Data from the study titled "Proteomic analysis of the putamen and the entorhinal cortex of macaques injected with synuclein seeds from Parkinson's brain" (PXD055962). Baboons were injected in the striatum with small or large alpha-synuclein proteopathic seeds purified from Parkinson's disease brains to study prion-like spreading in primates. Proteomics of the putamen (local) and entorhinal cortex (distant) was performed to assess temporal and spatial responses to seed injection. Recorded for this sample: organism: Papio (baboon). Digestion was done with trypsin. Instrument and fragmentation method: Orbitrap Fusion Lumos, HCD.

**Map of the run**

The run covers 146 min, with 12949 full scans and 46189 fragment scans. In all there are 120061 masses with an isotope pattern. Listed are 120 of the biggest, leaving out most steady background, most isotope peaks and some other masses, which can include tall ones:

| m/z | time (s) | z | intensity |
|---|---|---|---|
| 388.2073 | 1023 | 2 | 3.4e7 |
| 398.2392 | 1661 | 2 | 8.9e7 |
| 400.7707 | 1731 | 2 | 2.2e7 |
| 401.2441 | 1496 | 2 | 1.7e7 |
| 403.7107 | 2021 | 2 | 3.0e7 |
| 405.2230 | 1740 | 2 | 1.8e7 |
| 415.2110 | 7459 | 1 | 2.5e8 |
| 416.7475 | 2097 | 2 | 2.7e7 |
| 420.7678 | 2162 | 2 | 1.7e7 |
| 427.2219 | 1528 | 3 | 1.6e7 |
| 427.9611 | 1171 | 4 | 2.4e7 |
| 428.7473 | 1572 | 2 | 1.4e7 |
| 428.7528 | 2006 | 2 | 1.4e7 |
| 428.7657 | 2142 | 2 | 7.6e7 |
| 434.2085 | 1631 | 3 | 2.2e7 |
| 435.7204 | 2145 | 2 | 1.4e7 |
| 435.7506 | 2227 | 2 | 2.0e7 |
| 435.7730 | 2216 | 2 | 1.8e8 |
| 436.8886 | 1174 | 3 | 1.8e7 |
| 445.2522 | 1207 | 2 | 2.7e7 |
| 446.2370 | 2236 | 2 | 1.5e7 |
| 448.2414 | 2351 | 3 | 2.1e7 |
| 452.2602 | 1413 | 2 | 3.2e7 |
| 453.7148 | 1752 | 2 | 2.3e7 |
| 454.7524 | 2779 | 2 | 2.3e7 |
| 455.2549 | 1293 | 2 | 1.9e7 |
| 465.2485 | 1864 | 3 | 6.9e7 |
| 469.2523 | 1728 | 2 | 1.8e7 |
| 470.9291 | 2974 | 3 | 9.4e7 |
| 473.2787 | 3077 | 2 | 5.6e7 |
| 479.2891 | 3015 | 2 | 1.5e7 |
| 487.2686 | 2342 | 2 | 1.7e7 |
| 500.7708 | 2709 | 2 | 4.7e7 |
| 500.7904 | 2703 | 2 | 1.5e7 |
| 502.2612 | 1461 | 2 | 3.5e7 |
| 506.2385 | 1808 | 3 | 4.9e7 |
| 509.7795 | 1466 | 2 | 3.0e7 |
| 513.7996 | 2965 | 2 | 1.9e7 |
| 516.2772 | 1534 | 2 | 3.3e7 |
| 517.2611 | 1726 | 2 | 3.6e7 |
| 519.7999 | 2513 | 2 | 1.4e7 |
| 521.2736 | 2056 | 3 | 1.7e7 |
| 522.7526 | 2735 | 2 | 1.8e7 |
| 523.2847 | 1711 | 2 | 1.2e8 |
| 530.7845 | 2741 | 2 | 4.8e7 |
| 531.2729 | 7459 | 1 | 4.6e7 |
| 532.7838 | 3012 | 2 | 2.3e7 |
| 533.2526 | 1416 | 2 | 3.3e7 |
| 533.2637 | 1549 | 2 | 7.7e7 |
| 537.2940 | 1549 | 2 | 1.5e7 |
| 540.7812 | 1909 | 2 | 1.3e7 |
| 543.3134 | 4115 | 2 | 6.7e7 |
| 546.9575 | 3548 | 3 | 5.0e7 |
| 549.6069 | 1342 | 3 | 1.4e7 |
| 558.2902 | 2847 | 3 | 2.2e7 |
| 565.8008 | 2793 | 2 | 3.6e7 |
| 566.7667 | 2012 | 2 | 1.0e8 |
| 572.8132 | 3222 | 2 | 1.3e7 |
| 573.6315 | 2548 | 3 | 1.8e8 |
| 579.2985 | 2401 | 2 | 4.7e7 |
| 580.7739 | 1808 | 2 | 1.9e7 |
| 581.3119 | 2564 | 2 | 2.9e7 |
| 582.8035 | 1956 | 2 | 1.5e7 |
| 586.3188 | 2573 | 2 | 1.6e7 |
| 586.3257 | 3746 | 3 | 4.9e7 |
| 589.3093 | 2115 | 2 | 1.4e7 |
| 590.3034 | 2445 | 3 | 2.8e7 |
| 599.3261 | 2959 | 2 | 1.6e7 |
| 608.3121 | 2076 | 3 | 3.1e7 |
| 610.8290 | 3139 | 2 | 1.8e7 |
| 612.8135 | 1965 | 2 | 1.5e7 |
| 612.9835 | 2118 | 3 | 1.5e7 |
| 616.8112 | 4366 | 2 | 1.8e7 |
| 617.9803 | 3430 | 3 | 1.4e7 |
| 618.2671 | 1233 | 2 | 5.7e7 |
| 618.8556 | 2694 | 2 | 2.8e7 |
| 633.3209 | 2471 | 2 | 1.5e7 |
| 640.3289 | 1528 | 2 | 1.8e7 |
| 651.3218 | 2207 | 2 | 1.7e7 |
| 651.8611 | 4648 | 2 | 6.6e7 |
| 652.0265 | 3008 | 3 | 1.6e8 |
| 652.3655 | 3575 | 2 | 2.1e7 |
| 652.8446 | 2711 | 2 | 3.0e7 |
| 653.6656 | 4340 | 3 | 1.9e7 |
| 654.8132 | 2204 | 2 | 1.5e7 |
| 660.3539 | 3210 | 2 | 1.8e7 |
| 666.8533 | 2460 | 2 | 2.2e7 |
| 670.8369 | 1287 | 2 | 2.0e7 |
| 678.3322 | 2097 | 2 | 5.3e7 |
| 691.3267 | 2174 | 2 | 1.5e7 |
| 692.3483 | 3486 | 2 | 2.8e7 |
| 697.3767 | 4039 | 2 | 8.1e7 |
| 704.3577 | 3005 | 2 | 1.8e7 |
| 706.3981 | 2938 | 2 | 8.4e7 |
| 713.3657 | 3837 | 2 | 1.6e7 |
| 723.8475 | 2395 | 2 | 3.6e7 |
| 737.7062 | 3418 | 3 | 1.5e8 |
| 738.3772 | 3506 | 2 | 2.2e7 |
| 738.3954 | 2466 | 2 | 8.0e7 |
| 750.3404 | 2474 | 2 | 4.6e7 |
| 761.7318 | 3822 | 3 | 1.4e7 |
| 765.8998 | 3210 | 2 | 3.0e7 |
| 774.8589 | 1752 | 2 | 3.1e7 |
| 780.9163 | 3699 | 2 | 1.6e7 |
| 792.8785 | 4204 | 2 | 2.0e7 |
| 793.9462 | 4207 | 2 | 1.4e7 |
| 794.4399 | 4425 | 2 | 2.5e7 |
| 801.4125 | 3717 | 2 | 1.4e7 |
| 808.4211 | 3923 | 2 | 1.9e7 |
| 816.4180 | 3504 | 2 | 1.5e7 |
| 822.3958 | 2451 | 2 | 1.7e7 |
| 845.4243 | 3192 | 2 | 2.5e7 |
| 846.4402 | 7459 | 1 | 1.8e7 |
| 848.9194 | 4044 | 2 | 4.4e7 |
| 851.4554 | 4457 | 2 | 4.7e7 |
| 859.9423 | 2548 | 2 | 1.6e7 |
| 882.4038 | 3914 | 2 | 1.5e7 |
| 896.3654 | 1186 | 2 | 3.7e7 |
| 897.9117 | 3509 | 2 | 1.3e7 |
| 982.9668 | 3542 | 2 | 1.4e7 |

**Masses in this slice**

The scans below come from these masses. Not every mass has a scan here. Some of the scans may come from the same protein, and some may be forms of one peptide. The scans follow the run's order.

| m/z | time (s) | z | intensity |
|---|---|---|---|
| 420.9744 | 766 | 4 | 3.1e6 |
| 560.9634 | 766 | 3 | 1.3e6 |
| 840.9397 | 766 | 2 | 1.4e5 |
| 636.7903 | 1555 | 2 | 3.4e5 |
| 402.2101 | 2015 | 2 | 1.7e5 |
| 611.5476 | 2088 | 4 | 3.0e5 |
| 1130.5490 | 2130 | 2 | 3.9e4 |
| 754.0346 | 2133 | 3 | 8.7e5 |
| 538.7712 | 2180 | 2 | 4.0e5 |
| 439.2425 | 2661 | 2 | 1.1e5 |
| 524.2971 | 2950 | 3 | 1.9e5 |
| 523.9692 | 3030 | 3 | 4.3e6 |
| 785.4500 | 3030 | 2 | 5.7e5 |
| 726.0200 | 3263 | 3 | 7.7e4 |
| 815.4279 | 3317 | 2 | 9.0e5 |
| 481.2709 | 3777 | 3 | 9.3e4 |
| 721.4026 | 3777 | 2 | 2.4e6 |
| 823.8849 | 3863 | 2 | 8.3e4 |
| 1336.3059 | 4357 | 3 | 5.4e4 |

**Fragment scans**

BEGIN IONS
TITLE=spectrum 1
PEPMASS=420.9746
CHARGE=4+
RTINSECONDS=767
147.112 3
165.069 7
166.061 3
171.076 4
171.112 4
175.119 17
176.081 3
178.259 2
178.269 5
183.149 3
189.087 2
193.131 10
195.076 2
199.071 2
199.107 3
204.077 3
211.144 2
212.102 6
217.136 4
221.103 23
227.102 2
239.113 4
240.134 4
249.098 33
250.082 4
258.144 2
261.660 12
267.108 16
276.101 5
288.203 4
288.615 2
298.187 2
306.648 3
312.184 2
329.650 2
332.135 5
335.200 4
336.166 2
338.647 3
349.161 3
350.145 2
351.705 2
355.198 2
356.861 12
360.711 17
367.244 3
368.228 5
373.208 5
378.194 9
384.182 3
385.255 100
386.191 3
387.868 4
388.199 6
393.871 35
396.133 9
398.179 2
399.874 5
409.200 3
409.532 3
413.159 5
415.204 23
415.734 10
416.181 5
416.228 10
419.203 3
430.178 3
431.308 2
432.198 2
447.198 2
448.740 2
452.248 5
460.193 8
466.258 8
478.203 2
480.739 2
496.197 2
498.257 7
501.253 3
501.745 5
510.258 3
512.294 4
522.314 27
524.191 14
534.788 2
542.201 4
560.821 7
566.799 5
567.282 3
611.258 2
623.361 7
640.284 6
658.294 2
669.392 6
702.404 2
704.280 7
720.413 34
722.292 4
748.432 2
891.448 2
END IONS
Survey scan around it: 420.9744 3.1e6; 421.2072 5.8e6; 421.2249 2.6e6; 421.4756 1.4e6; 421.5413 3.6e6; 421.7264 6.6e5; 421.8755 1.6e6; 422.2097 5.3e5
Fragment annotation: 147.112 y1, 373.208 y3, 669.392 y6, 335.200 y6²⁺, 512.294 y9²⁺, 560.821 y10²⁺, 258.144 y2-H2O, 355.198 y3-H2O, 199.071 b2-H2O, 189.087 a2
Possible peptides:
  ESSEKPPEKPAKPEK | 90%

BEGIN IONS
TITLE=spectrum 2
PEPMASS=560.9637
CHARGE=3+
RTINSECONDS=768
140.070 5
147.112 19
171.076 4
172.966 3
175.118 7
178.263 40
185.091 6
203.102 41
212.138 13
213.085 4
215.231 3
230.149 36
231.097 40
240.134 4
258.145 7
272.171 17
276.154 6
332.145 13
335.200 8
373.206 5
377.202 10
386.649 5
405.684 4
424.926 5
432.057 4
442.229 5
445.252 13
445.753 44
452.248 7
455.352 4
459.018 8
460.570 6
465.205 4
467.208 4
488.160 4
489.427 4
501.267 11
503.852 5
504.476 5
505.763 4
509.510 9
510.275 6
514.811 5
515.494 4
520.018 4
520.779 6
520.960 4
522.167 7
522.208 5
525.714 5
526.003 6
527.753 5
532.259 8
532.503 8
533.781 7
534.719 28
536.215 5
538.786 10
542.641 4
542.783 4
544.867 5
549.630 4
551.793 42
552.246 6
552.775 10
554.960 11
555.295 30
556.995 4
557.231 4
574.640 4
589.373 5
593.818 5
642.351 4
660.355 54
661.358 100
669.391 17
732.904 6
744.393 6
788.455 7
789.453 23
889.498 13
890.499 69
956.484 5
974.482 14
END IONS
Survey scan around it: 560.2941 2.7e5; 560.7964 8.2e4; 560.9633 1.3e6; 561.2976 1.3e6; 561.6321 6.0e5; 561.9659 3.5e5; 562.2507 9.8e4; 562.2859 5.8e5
Same neutral mass as scan 1, in a different charge state and at about the same time. Shared peaks include scan 1's y1, y3, y6 and y6²⁺.
Fragment annotation: 147.112 y1, 276.154 y2, 373.206 y3, 669.391 y6, 335.200 y6²⁺, 732.904 y13²⁺, 258.145 y2-H2O, 554.960 precursor-H2O³⁺
Possible peptides:
  ESSEKPPEKPAKPEK | 90%

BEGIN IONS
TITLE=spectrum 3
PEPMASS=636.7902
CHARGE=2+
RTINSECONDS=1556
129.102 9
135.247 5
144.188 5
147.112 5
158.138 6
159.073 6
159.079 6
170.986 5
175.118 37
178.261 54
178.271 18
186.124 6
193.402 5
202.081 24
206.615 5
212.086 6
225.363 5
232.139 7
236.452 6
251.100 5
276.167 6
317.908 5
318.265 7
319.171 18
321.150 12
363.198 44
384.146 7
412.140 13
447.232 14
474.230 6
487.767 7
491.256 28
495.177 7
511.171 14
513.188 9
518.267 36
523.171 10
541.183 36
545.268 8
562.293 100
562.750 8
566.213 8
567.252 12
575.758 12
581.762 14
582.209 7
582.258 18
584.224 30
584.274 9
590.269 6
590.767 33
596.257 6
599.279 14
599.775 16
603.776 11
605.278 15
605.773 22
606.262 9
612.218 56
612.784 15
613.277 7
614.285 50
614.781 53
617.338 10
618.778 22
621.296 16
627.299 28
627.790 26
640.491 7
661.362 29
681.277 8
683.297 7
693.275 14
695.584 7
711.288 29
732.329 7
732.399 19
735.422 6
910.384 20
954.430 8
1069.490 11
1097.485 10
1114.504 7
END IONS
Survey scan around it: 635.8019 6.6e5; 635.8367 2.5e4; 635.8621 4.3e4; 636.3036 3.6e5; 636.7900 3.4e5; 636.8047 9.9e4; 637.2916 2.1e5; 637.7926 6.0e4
Fragment annotation: 175.118 y1, 276.167 y2, 363.198 y3, 491.256 y4, 562.293 y5, 661.362 y6, 732.399 y7, 202.081 b2, 541.183 b5, 612.218 b6, 711.288 b7, 910.384 b9, 474.230 y4-NH3, 545.268 y5-NH3, 584.274 y11-H2O²⁺, 523.171 b5-H2O, 693.275 b7-H2O, 513.188 a5, 584.224 a6, 683.297 a7, 627.790 precursor-H2O²⁺
Possible peptides:
  SNVSEAVAQSTR with an aluminium ion in place of three protons (+23.958 Da) (unlocalised) | 90%

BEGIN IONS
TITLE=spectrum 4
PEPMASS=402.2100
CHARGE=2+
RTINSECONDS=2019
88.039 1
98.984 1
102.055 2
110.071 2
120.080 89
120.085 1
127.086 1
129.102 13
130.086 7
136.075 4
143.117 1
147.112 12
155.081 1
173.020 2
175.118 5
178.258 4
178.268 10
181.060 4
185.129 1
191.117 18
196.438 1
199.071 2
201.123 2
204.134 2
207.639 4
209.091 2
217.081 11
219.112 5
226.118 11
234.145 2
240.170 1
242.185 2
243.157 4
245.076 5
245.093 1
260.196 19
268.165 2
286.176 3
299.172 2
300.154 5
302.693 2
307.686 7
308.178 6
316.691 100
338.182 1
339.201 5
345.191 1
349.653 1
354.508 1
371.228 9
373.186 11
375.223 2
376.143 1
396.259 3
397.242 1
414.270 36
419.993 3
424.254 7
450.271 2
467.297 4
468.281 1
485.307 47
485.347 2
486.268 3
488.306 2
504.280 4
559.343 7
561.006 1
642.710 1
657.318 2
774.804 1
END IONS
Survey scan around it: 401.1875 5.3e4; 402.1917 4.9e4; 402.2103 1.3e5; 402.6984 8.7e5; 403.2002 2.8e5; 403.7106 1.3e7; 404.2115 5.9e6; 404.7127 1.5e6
Fragment annotation: 147.112 y1, 260.196 y2, 375.223 y3, 488.306 y4, 559.343 y5, 245.076 b2, 129.102 y1-H2O, 130.086 y1-NH3, 242.185 y2-H2O, 88.039 a1, 217.081 a2, 102.055 E immonium
Possible peptides:
  DEALDIK | 90%

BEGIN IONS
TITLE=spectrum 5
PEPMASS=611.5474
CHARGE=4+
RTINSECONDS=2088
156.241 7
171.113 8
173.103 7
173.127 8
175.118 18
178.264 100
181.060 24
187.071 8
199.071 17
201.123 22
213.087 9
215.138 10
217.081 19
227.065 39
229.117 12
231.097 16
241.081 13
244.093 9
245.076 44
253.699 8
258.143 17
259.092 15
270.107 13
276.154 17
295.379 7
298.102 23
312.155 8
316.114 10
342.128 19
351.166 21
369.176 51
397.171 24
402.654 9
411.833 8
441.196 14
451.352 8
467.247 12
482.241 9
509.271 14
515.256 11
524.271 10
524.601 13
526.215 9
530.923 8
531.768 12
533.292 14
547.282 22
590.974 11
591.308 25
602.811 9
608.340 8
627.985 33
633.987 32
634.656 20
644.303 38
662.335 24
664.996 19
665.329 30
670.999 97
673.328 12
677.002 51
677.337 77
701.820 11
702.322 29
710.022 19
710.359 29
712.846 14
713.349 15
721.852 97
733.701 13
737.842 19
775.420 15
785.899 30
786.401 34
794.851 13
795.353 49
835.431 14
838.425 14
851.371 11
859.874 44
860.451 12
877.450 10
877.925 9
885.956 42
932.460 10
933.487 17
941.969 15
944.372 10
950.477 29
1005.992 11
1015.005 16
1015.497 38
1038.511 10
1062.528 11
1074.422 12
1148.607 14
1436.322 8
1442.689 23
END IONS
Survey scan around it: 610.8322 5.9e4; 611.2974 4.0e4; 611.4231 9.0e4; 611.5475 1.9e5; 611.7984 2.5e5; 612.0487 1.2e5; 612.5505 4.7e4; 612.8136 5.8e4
Fragment annotation: 276.154 y2, 533.292 y4, 662.335 y5, 775.420 y6, 933.487 y8, 467.247 y8²⁺, 1062.528 y9, 531.768 y9²⁺, 673.328 y12²⁺, 1442.689 y13, 721.852 y13²⁺, 785.899 y14²⁺, 524.271 y14³⁺, 835.431 y15²⁺, 885.956 y16²⁺, 590.974 y16³⁺, 950.477 y17²⁺, 633.987 y17³⁺, 1015.005 y18²⁺, 677.002 y18³⁺, 710.022 y19³⁺, 733.701 y20³⁺, 245.076 b2, 316.114 b3, 258.143 y2-H2O, 712.846 y13-H2O²⁺, 877.450 y16-NH3²⁺, 941.969 y17-NH3²⁺, 1005.992 y18-H2O²⁺, 227.065 b2-H2O, 298.102 b3-H2O, 397.171 b4-H2O, 526.215 b5-H2O, 217.081 a2, 524.601 y14³⁺+i, 677.337 y18³⁺+i, 710.359 y19³⁺+i, 713.349 y13-H2O²⁺+i, 786.401 y14²⁺+i
Possible peptides:
  EDAVEETVKPGPEEGTLEKEEK | 99%

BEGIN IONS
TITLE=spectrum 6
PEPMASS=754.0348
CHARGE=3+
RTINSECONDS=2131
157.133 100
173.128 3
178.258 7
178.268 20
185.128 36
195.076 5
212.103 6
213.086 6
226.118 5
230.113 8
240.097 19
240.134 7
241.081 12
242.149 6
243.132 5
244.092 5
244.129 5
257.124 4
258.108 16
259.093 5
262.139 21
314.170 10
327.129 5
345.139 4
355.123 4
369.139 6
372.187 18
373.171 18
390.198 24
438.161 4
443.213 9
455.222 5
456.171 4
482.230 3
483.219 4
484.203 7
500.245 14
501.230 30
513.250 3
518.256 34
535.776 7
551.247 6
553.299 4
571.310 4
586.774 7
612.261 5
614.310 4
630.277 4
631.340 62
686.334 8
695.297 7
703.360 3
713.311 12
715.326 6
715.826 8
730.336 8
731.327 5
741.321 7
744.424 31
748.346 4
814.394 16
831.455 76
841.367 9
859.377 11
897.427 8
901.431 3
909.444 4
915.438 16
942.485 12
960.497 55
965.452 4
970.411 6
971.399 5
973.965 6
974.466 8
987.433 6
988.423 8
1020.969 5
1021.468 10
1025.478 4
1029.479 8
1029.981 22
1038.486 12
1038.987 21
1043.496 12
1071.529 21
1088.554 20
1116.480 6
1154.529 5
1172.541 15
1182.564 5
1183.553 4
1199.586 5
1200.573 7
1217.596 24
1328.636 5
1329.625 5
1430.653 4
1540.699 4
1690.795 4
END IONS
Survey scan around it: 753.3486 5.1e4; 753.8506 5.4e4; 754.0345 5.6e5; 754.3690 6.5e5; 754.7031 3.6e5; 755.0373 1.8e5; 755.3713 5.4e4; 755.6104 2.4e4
Fragment annotation: 262.139 y2, 390.198 y3, 518.256 y4, 631.340 y5, 744.424 y6, 831.455 y7, 960.497 y8, 1088.554 y9, 1217.596 y10, 909.444 y15²⁺, 973.965 y16²⁺, 1038.486 y17²⁺, 185.128 b2, 314.170 b3, 443.213 b4, 571.310 b5, 686.334 b6, 814.394 b7, 915.438 b8, 1043.496 b9, 1172.541 b10, 586.774 b10²⁺, 715.326 b12²⁺, 244.129 y2-H2O, 372.187 y3-H2O, 373.171 y3-NH3, 500.245 y4-H2O, 501.230 y4-NH3, 614.310 y5-NH3, 942.485 y8-H2O, 1071.529 y9-NH3, 535.776 y9-H2O²⁺, 1199.586 y10-H2O, 1200.573 y10-NH3, 1328.636 y11-NH3, 965.452 y16-NH3²⁺, 1029.479 y17-H2O²⁺, 1029.981 y17-NH3²⁺, 553.299 b5-H2O, 897.427 b8-H2O, 513.250 b9-H2O²⁺, 1154.529 b10-H2O, 157.133 a2, 212.103 internal QT-H2O, 230.113 internal QT, 240.097 internal QE-H2O, 241.081 internal EE-H2O, 242.149 internal LQ, 243.132 internal LE, 244.092 internal DQ, 257.124 internal QQ, 258.108 internal QE, 259.093 internal EE, 327.129 internal DQT-H2O, 345.139 internal DQT, 715.826 b12²⁺+i, 974.466 y16²⁺+i, 1038.987 y17²⁺+i
Possible peptides:
  ALEEKDQTQEQESLLQQDK | 99%

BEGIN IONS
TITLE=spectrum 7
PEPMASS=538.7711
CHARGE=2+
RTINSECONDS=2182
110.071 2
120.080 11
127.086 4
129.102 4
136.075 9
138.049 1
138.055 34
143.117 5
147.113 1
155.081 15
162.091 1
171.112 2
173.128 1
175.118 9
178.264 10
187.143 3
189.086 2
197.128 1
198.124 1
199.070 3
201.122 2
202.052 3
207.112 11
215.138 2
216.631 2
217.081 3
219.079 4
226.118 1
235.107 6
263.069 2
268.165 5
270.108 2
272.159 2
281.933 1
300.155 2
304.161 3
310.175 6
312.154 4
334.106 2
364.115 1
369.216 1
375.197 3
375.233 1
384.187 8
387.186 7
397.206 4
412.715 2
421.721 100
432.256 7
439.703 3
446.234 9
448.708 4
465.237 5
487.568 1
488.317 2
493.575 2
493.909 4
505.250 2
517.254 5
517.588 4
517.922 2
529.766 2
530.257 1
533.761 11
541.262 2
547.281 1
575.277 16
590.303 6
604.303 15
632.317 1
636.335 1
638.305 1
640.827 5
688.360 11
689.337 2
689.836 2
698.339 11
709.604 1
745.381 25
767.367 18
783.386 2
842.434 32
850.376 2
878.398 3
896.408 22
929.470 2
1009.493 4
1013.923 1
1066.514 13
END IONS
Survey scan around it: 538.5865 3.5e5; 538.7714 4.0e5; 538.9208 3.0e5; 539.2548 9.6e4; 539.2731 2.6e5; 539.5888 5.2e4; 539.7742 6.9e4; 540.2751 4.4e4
Fragment annotation: 175.118 y1, 304.161 y2, 375.197 y3, 446.234 y4, 575.277 y5, 688.360 y6, 745.381 y7, 842.434 y8, 421.721 y8²⁺, 929.470 y9, 465.237 y9²⁺, 235.107 b2, 412.715 y8-H2O²⁺, 207.112 a2, 529.766 precursor-H2O²⁺, 530.257 precursor-NH3²⁺, 127.086 internal PG-CO, 143.117 internal GL-CO, 155.081 internal PG, 171.112 internal GL, 268.165 internal PGL, 300.155 internal GLE, 397.206 internal PGLE, 120.080 F immonium
Possible peptides:
  FSPGLEAAER | 99%
Looks chimeric with: AM(ox)DTLGIEYGDKER, 3+, precursor 538.59. Ions: 219.079 b2, 334.106 b3, 432.256 y3, 547.281 y4, 604.303 y5, 767.367 y6, 896.408 y7, 1009.493 y8, 1066.514 y9

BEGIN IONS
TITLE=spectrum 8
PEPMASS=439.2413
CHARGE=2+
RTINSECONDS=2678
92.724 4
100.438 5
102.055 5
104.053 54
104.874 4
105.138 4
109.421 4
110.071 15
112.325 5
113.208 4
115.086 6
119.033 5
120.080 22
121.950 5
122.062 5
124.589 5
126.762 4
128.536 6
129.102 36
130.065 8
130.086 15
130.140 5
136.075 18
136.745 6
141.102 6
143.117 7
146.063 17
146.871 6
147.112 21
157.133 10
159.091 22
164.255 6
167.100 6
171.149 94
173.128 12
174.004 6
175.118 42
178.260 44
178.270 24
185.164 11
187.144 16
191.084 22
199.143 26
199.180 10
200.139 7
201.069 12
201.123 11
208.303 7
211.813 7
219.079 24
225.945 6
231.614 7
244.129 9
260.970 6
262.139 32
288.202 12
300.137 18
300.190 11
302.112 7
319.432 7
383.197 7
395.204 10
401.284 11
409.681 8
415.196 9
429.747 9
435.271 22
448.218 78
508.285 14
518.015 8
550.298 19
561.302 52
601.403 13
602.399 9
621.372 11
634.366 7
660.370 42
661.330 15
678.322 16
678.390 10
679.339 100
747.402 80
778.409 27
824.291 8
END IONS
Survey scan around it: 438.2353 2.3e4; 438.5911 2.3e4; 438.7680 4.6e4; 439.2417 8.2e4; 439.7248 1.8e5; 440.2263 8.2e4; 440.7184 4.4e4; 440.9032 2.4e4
Fragment annotation: 175.118 y1, 288.202 y2, 435.271 y3, 550.298 y4, 679.339 y5, 778.409 y6, 199.143 b2, 661.330 y5-H2O, 171.149 a2, 300.190 a3, 102.055 E immonium, 120.080 F immonium
Possible peptides:
  VVEDFLR | 99%
Looks chimeric with: MSVIWDK, 2+, precursor 439.72. Ions: 147.112 y1, 219.079 b2, 262.139 y2, 448.218 y3, 561.302 y4, 660.370 y5, 747.402 y6

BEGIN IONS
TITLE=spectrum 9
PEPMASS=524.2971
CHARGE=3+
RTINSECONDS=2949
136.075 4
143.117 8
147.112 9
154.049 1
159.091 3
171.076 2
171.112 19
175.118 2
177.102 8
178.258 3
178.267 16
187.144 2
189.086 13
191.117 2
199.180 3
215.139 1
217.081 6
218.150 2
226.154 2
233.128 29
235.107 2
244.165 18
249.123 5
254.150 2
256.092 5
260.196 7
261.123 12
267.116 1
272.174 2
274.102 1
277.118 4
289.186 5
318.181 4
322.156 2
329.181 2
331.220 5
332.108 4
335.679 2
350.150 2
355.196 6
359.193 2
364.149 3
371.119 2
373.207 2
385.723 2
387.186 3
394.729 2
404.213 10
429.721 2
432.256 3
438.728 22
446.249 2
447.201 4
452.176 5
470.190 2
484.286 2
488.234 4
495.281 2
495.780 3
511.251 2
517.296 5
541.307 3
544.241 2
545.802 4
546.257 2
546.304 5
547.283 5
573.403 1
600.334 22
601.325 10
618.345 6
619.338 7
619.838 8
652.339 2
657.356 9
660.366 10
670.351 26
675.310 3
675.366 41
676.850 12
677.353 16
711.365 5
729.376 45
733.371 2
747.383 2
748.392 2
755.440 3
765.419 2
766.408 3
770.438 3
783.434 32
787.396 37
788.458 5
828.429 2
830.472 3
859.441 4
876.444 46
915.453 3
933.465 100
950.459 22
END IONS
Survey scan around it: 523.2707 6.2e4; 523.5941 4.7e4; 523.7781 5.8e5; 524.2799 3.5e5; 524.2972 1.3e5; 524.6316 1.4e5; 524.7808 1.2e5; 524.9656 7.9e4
Fragment annotation: 147.112 y1, 218.150 y2, 289.186 y3, 404.213 y4, 517.296 y5, 618.345 y6, 675.366 y7, 394.729 y8²⁺, 484.286 b4, 541.307 b5, 670.351 b6, 335.679 b6²⁺, 783.434 b7, 387.186 y4-NH3, 600.334 y6-H2O, 657.356 y7-H2O, 329.181 y7-H2O²⁺, 770.438 y8-H2O, 385.723 y8-H2O²⁺, 177.102 b3-H2O²⁺, 652.339 b6-H2O, 765.419 b7-H2O, 766.408 b7-NH3, 755.440 a7
Possible peptides:
  KQNLGELIGTLN(deam)AAK | 99%

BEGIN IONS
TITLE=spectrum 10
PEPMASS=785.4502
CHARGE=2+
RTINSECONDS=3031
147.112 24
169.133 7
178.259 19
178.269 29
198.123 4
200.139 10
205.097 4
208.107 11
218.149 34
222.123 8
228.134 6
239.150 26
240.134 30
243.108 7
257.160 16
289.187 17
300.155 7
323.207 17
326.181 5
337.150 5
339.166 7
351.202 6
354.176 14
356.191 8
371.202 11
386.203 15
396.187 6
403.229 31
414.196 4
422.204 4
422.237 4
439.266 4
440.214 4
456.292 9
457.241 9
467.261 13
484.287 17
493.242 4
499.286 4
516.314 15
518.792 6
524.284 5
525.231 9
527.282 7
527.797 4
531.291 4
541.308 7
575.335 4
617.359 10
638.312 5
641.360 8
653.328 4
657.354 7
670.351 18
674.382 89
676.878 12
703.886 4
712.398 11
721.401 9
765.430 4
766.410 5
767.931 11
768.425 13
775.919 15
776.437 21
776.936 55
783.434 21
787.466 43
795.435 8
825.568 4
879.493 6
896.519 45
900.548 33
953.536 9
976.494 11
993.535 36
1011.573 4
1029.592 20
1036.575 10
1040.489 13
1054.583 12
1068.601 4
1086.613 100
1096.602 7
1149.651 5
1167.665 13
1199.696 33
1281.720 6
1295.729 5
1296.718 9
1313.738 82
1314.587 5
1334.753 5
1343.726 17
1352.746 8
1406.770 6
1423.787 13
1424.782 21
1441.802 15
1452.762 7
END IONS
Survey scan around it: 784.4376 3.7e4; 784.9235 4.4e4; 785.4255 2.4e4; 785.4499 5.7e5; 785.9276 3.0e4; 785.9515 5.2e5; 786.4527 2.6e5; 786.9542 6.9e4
Compared with scan 9, this peptide measures about 0.98 Da lighter. The peaks in common include that scan's b4, b5, b6, b7, y1, y2 and y3. Shifted by that mass: scan 9's y4 to 403.229, y5 to 516.314, y6 to 617.359, y7 to 674.382.
Fragment annotation: 147.112 y1, 218.149 y2, 289.187 y3, 403.229 y4, 516.314 y5, 617.359 y6, 674.382 y7, 787.466 y8, 900.548 y9, 1029.592 y10, 1086.613 y11, 1199.696 y12, 1313.738 y13, 1441.802 y14, 721.401 y14²⁺, 257.160 b2, 371.202 b3, 484.287 b4, 541.308 b5, 670.351 b6, 783.434 b7, 896.519 b8, 953.536 b9, 1054.583 b10, 527.797 b10²⁺, 1167.665 b11, 1281.720 b12, 641.360 b12²⁺, 1352.746 b13, 676.878 b13²⁺, 1423.787 b14, 712.398 b14²⁺, 200.139 y2-H2O, 386.203 y4-NH3, 499.286 y5-NH3, 657.354 y7-NH3, 1011.573 y10-H2O, 1068.601 y11-H2O, 1295.729 y13-H2O, 1296.718 y13-NH3, 1424.782 y14-NH3, 239.150 b2-H2O, 240.134 b2-NH3, 354.176 b3-NH3, 467.261 b4-NH3, 524.284 b5-NH3, 653.328 b6-NH3, 765.430 b7-H2O, 766.410 b7-NH3, 879.493 b8-NH3, 1036.575 b10-H2O, 518.792 b10-H2O²⁺, 1149.651 b11-H2O, 575.335 b11-H2O²⁺, 1406.770 b14-NH3, 703.886 b14-NH3²⁺, 456.292 a4, 776.437 precursor-H2O²⁺, 776.936 precursor-NH3²⁺, 228.134 internal NL, 243.108 internal QN, 300.155 internal LGE, 356.191 internal QNL, 414.196 internal NLGE
Possible peptides:
  KQNLGELIGTLNAAK | 99%

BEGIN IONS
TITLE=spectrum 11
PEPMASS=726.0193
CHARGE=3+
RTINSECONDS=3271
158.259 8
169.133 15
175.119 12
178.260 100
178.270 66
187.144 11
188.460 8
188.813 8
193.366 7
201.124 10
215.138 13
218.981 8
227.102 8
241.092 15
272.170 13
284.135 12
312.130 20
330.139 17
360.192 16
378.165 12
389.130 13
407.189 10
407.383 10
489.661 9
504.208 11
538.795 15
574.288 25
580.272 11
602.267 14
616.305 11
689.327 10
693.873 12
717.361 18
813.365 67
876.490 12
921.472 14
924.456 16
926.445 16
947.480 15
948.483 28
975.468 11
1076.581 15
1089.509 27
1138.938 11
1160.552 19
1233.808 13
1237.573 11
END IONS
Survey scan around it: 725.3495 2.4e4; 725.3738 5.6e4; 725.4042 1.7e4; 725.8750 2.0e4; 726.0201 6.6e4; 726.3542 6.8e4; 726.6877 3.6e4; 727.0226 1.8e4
Fragment annotation: 602.267 y5, 813.365 y7, 407.189 y7²⁺, 926.445 y8, 1089.509 y9, 1160.552 y10, 330.139 b5, 689.327 b8, 241.092 b4-H2O, 312.130 b5-H2O, 360.192 internal PVY, 378.165 internal YVD, 574.288 internal PVYVD
Possible peptides:
  GGSGAPVYVDLAYIPNHC(pam)SGK | 30%

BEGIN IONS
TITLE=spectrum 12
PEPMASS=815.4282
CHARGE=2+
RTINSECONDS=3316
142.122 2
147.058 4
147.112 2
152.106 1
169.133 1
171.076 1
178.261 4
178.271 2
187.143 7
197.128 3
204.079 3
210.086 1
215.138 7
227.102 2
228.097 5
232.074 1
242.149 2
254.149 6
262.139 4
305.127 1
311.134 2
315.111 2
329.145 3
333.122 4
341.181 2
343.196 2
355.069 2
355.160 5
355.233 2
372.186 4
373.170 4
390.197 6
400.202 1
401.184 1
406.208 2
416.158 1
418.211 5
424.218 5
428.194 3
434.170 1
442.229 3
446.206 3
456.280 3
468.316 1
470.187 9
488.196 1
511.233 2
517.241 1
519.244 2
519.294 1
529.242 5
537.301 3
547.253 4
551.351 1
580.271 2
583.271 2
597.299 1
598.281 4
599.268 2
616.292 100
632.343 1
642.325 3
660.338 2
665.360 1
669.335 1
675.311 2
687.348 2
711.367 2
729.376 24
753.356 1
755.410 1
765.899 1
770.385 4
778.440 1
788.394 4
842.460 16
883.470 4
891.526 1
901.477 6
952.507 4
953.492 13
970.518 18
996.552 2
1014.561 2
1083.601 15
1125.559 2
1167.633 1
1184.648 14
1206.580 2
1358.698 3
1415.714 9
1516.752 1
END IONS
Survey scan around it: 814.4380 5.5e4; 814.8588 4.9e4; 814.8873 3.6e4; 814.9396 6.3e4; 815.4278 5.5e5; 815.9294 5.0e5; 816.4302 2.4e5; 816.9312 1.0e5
Fragment annotation: 147.112 y1, 262.139 y2, 390.197 y3, 519.244 y4, 616.292 y5, 729.376 y6, 842.460 y7, 970.518 y8, 1083.601 y9, 1184.648 y10, 1358.698 y11, 1415.714 y12, 1516.752 y13, 215.138 b2, 446.206 b4, 547.253 b5, 660.338 b6, 788.394 b7, 901.477 b8, 1014.561 b9, 372.186 y3-H2O, 373.170 y3-NH3, 598.281 y5-H2O, 599.268 y5-NH3, 711.367 y6-H2O, 952.507 y8-H2O, 953.492 y8-NH3, 1167.633 y10-NH3, 197.128 b2-H2O, 254.149 b3-H2O, 428.194 b4-H2O, 529.242 b5-H2O, 642.325 b6-H2O, 770.385 b7-H2O, 883.470 b8-H2O, 996.552 b9-H2O, 187.143 a2, 418.211 a4, 632.343 a6, 204.079 internal GC(pam)-CO, 227.102 internal PE, 232.074 internal GC(pam), 242.149 internal IQ, 315.111 internal TGC(pam)-H2O, 333.122 internal TGC(pam), 343.196 internal TIQ, 355.160 internal PEQ, 355.233 internal IQL, 434.170 internal TGC(pam)T, 456.280 internal TIQL, 468.316 internal IQLL, 470.187 internal PEQD, 517.241 internal C(pam)TIQ
Possible peptides:
  LTGC(pam)TIQLLPEQDK | 75%

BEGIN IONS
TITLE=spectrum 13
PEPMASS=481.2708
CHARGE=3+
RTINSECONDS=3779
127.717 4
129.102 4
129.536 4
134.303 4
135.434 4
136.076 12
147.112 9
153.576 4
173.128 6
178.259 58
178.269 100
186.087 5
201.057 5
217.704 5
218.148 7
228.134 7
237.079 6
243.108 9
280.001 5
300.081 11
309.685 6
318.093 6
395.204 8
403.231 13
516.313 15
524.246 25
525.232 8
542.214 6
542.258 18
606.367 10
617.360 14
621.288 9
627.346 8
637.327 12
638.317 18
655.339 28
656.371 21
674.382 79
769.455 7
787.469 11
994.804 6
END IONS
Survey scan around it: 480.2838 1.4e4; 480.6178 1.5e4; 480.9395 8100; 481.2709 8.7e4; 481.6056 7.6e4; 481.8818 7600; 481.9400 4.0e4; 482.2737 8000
Relative to scan 10, this peptide measures about 128.10 Da lighter. Shared peaks include scan 10's y1, y2, y4, y5, y6, y7 and y8. Moved by the same mass: that scan's b3 to 243.108 (b2 here), b6 to 542.258 (b5 here), b7 to 655.339 (b6 here).
Fragment annotation: 147.112 y1, 218.148 y2, 403.231 y4, 516.313 y5, 617.360 y6, 674.382 y7, 787.469 y8, 243.108 b2, 542.258 b5, 655.339 b6, 129.102 y1-H2O, 656.371 y7-H2O, 769.455 y8-H2O, 395.204 b4-H2O, 524.246 b5-H2O, 525.232 b5-NH3, 637.327 b6-H2O, 638.317 b6-NH3, 627.346 a6, 186.087 internal NA, 228.134 internal NL
Possible peptides:
  QNLGELIGTLNAAK | 99%

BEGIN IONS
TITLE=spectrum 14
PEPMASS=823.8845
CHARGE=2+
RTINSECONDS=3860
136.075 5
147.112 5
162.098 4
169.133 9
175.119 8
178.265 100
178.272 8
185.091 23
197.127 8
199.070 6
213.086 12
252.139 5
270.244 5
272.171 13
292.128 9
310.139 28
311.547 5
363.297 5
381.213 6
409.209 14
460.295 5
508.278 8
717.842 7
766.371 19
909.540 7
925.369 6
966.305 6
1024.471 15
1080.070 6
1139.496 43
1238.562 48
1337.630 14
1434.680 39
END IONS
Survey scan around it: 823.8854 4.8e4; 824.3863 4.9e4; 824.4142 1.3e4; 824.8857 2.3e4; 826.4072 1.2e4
Fragment annotation: 175.119 y1, 272.171 y2, 1024.471 y8, 1139.496 y9, 1238.562 y10, 1337.630 y11, 1434.680 y12, 717.842 y12²⁺, 766.371 y13²⁺, 213.086 b2, 310.139 b3, 409.209 b4, 508.278 b5, 292.128 b3-H2O, 185.091 a2, 381.213 a4, 169.133 internal PV-CO, 197.127 internal PV
Possible peptides:
  DPPVVDC(pam)TC(cam)FGLPR | 70%

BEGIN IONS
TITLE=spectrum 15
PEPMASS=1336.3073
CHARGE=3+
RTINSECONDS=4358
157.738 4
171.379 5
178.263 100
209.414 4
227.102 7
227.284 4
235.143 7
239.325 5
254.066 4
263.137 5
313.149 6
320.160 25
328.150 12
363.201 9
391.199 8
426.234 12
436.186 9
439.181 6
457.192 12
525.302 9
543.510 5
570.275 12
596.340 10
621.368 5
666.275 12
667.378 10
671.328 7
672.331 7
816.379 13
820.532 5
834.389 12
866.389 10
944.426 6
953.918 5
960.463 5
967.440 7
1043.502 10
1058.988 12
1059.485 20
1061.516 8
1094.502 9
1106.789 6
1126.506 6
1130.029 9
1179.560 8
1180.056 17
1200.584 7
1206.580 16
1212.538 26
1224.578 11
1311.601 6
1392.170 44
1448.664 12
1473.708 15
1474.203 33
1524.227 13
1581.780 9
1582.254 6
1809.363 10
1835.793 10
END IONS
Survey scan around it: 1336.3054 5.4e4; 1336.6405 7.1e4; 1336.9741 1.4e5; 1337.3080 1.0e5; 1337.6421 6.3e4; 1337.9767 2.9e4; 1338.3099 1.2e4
Fragment annotation: no assignments
Possible peptides: unassigned

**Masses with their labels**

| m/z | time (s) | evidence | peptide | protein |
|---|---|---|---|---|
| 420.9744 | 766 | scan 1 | ESSEKPPEKPAKPEK | MAP1A |
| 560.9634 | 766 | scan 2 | ESSEKPPEKPAKPEK | MAP1A |
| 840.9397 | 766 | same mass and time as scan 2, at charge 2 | ESSEKPPEKPAKPEK | MAP1A |
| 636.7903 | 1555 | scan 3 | SNVSEAVAQSTR with an aluminium ion in place of three protons (+23.958 Da); the site is not settled | Triosephosphate isomerase (A0A096NGJ9) |
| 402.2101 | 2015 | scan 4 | DEALDIK | MAP1A |
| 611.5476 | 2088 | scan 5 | EDAVEETVKPGPEEGTLEKEEK | MAP1A |
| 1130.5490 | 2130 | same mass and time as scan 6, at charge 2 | ALEEKDQTQEQESLLQQDK | MAP1A |
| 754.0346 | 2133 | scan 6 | ALEEKDQTQEQESLLQQDK | MAP1A |
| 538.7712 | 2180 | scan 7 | FSPGLEAAER | MAP1A |
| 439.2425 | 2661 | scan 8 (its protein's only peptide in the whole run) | VVEDFLR | PITRM1 (rests on one peptide) |
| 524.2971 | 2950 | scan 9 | KQNLGELIGTLN(deam)AAK | Triosephosphate isomerase (A0A096NGJ9) |
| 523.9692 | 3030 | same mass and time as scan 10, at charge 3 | KQNLGELIGTLNAAK | Triosephosphate isomerase (A0A096NGJ9) |
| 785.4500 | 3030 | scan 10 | KQNLGELIGTLNAAK | Triosephosphate isomerase (A0A096NGJ9) |
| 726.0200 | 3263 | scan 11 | GGSGAPVYVDLAYIPNHC(pam)SGK (only a guess) | MAP1A, if the peptide is right |
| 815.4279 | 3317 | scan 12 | LTGC(pam)TIQLLPEQDK (uncertain) | MAP1A, if the peptide is right |
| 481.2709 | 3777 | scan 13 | QNLGELIGTLNAAK | Triosephosphate isomerase (A0A096NGJ9) |
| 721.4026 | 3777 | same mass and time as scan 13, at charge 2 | QNLGELIGTLNAAK | Triosephosphate isomerase (A0A096NGJ9) |
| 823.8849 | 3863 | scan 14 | DPPVVDC(pam)TC(cam)FGLPR (uncertain) | SLC17A7, if the peptide is right |
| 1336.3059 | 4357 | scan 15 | no label | - |

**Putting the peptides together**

- Scans 1, 2, 4, 5, 6 and 7: 5 peptides of Microtubule associated protein 1A (MAP1A, A0A096NSP2, Papio anubis). These scans cover residues 365-379, 1042-1063, 1392-1398, 1586-1604 and 2290-2299 of its 2818 residues. Scans 11 and 12 may belong here too.
- Scans 3, 9, 10 and 13: 3 peptides of Triosephosphate isomerase (A0A096NGJ9, Papio anubis). These scans cover residues 56-70 and 232-243 of its 286 residues.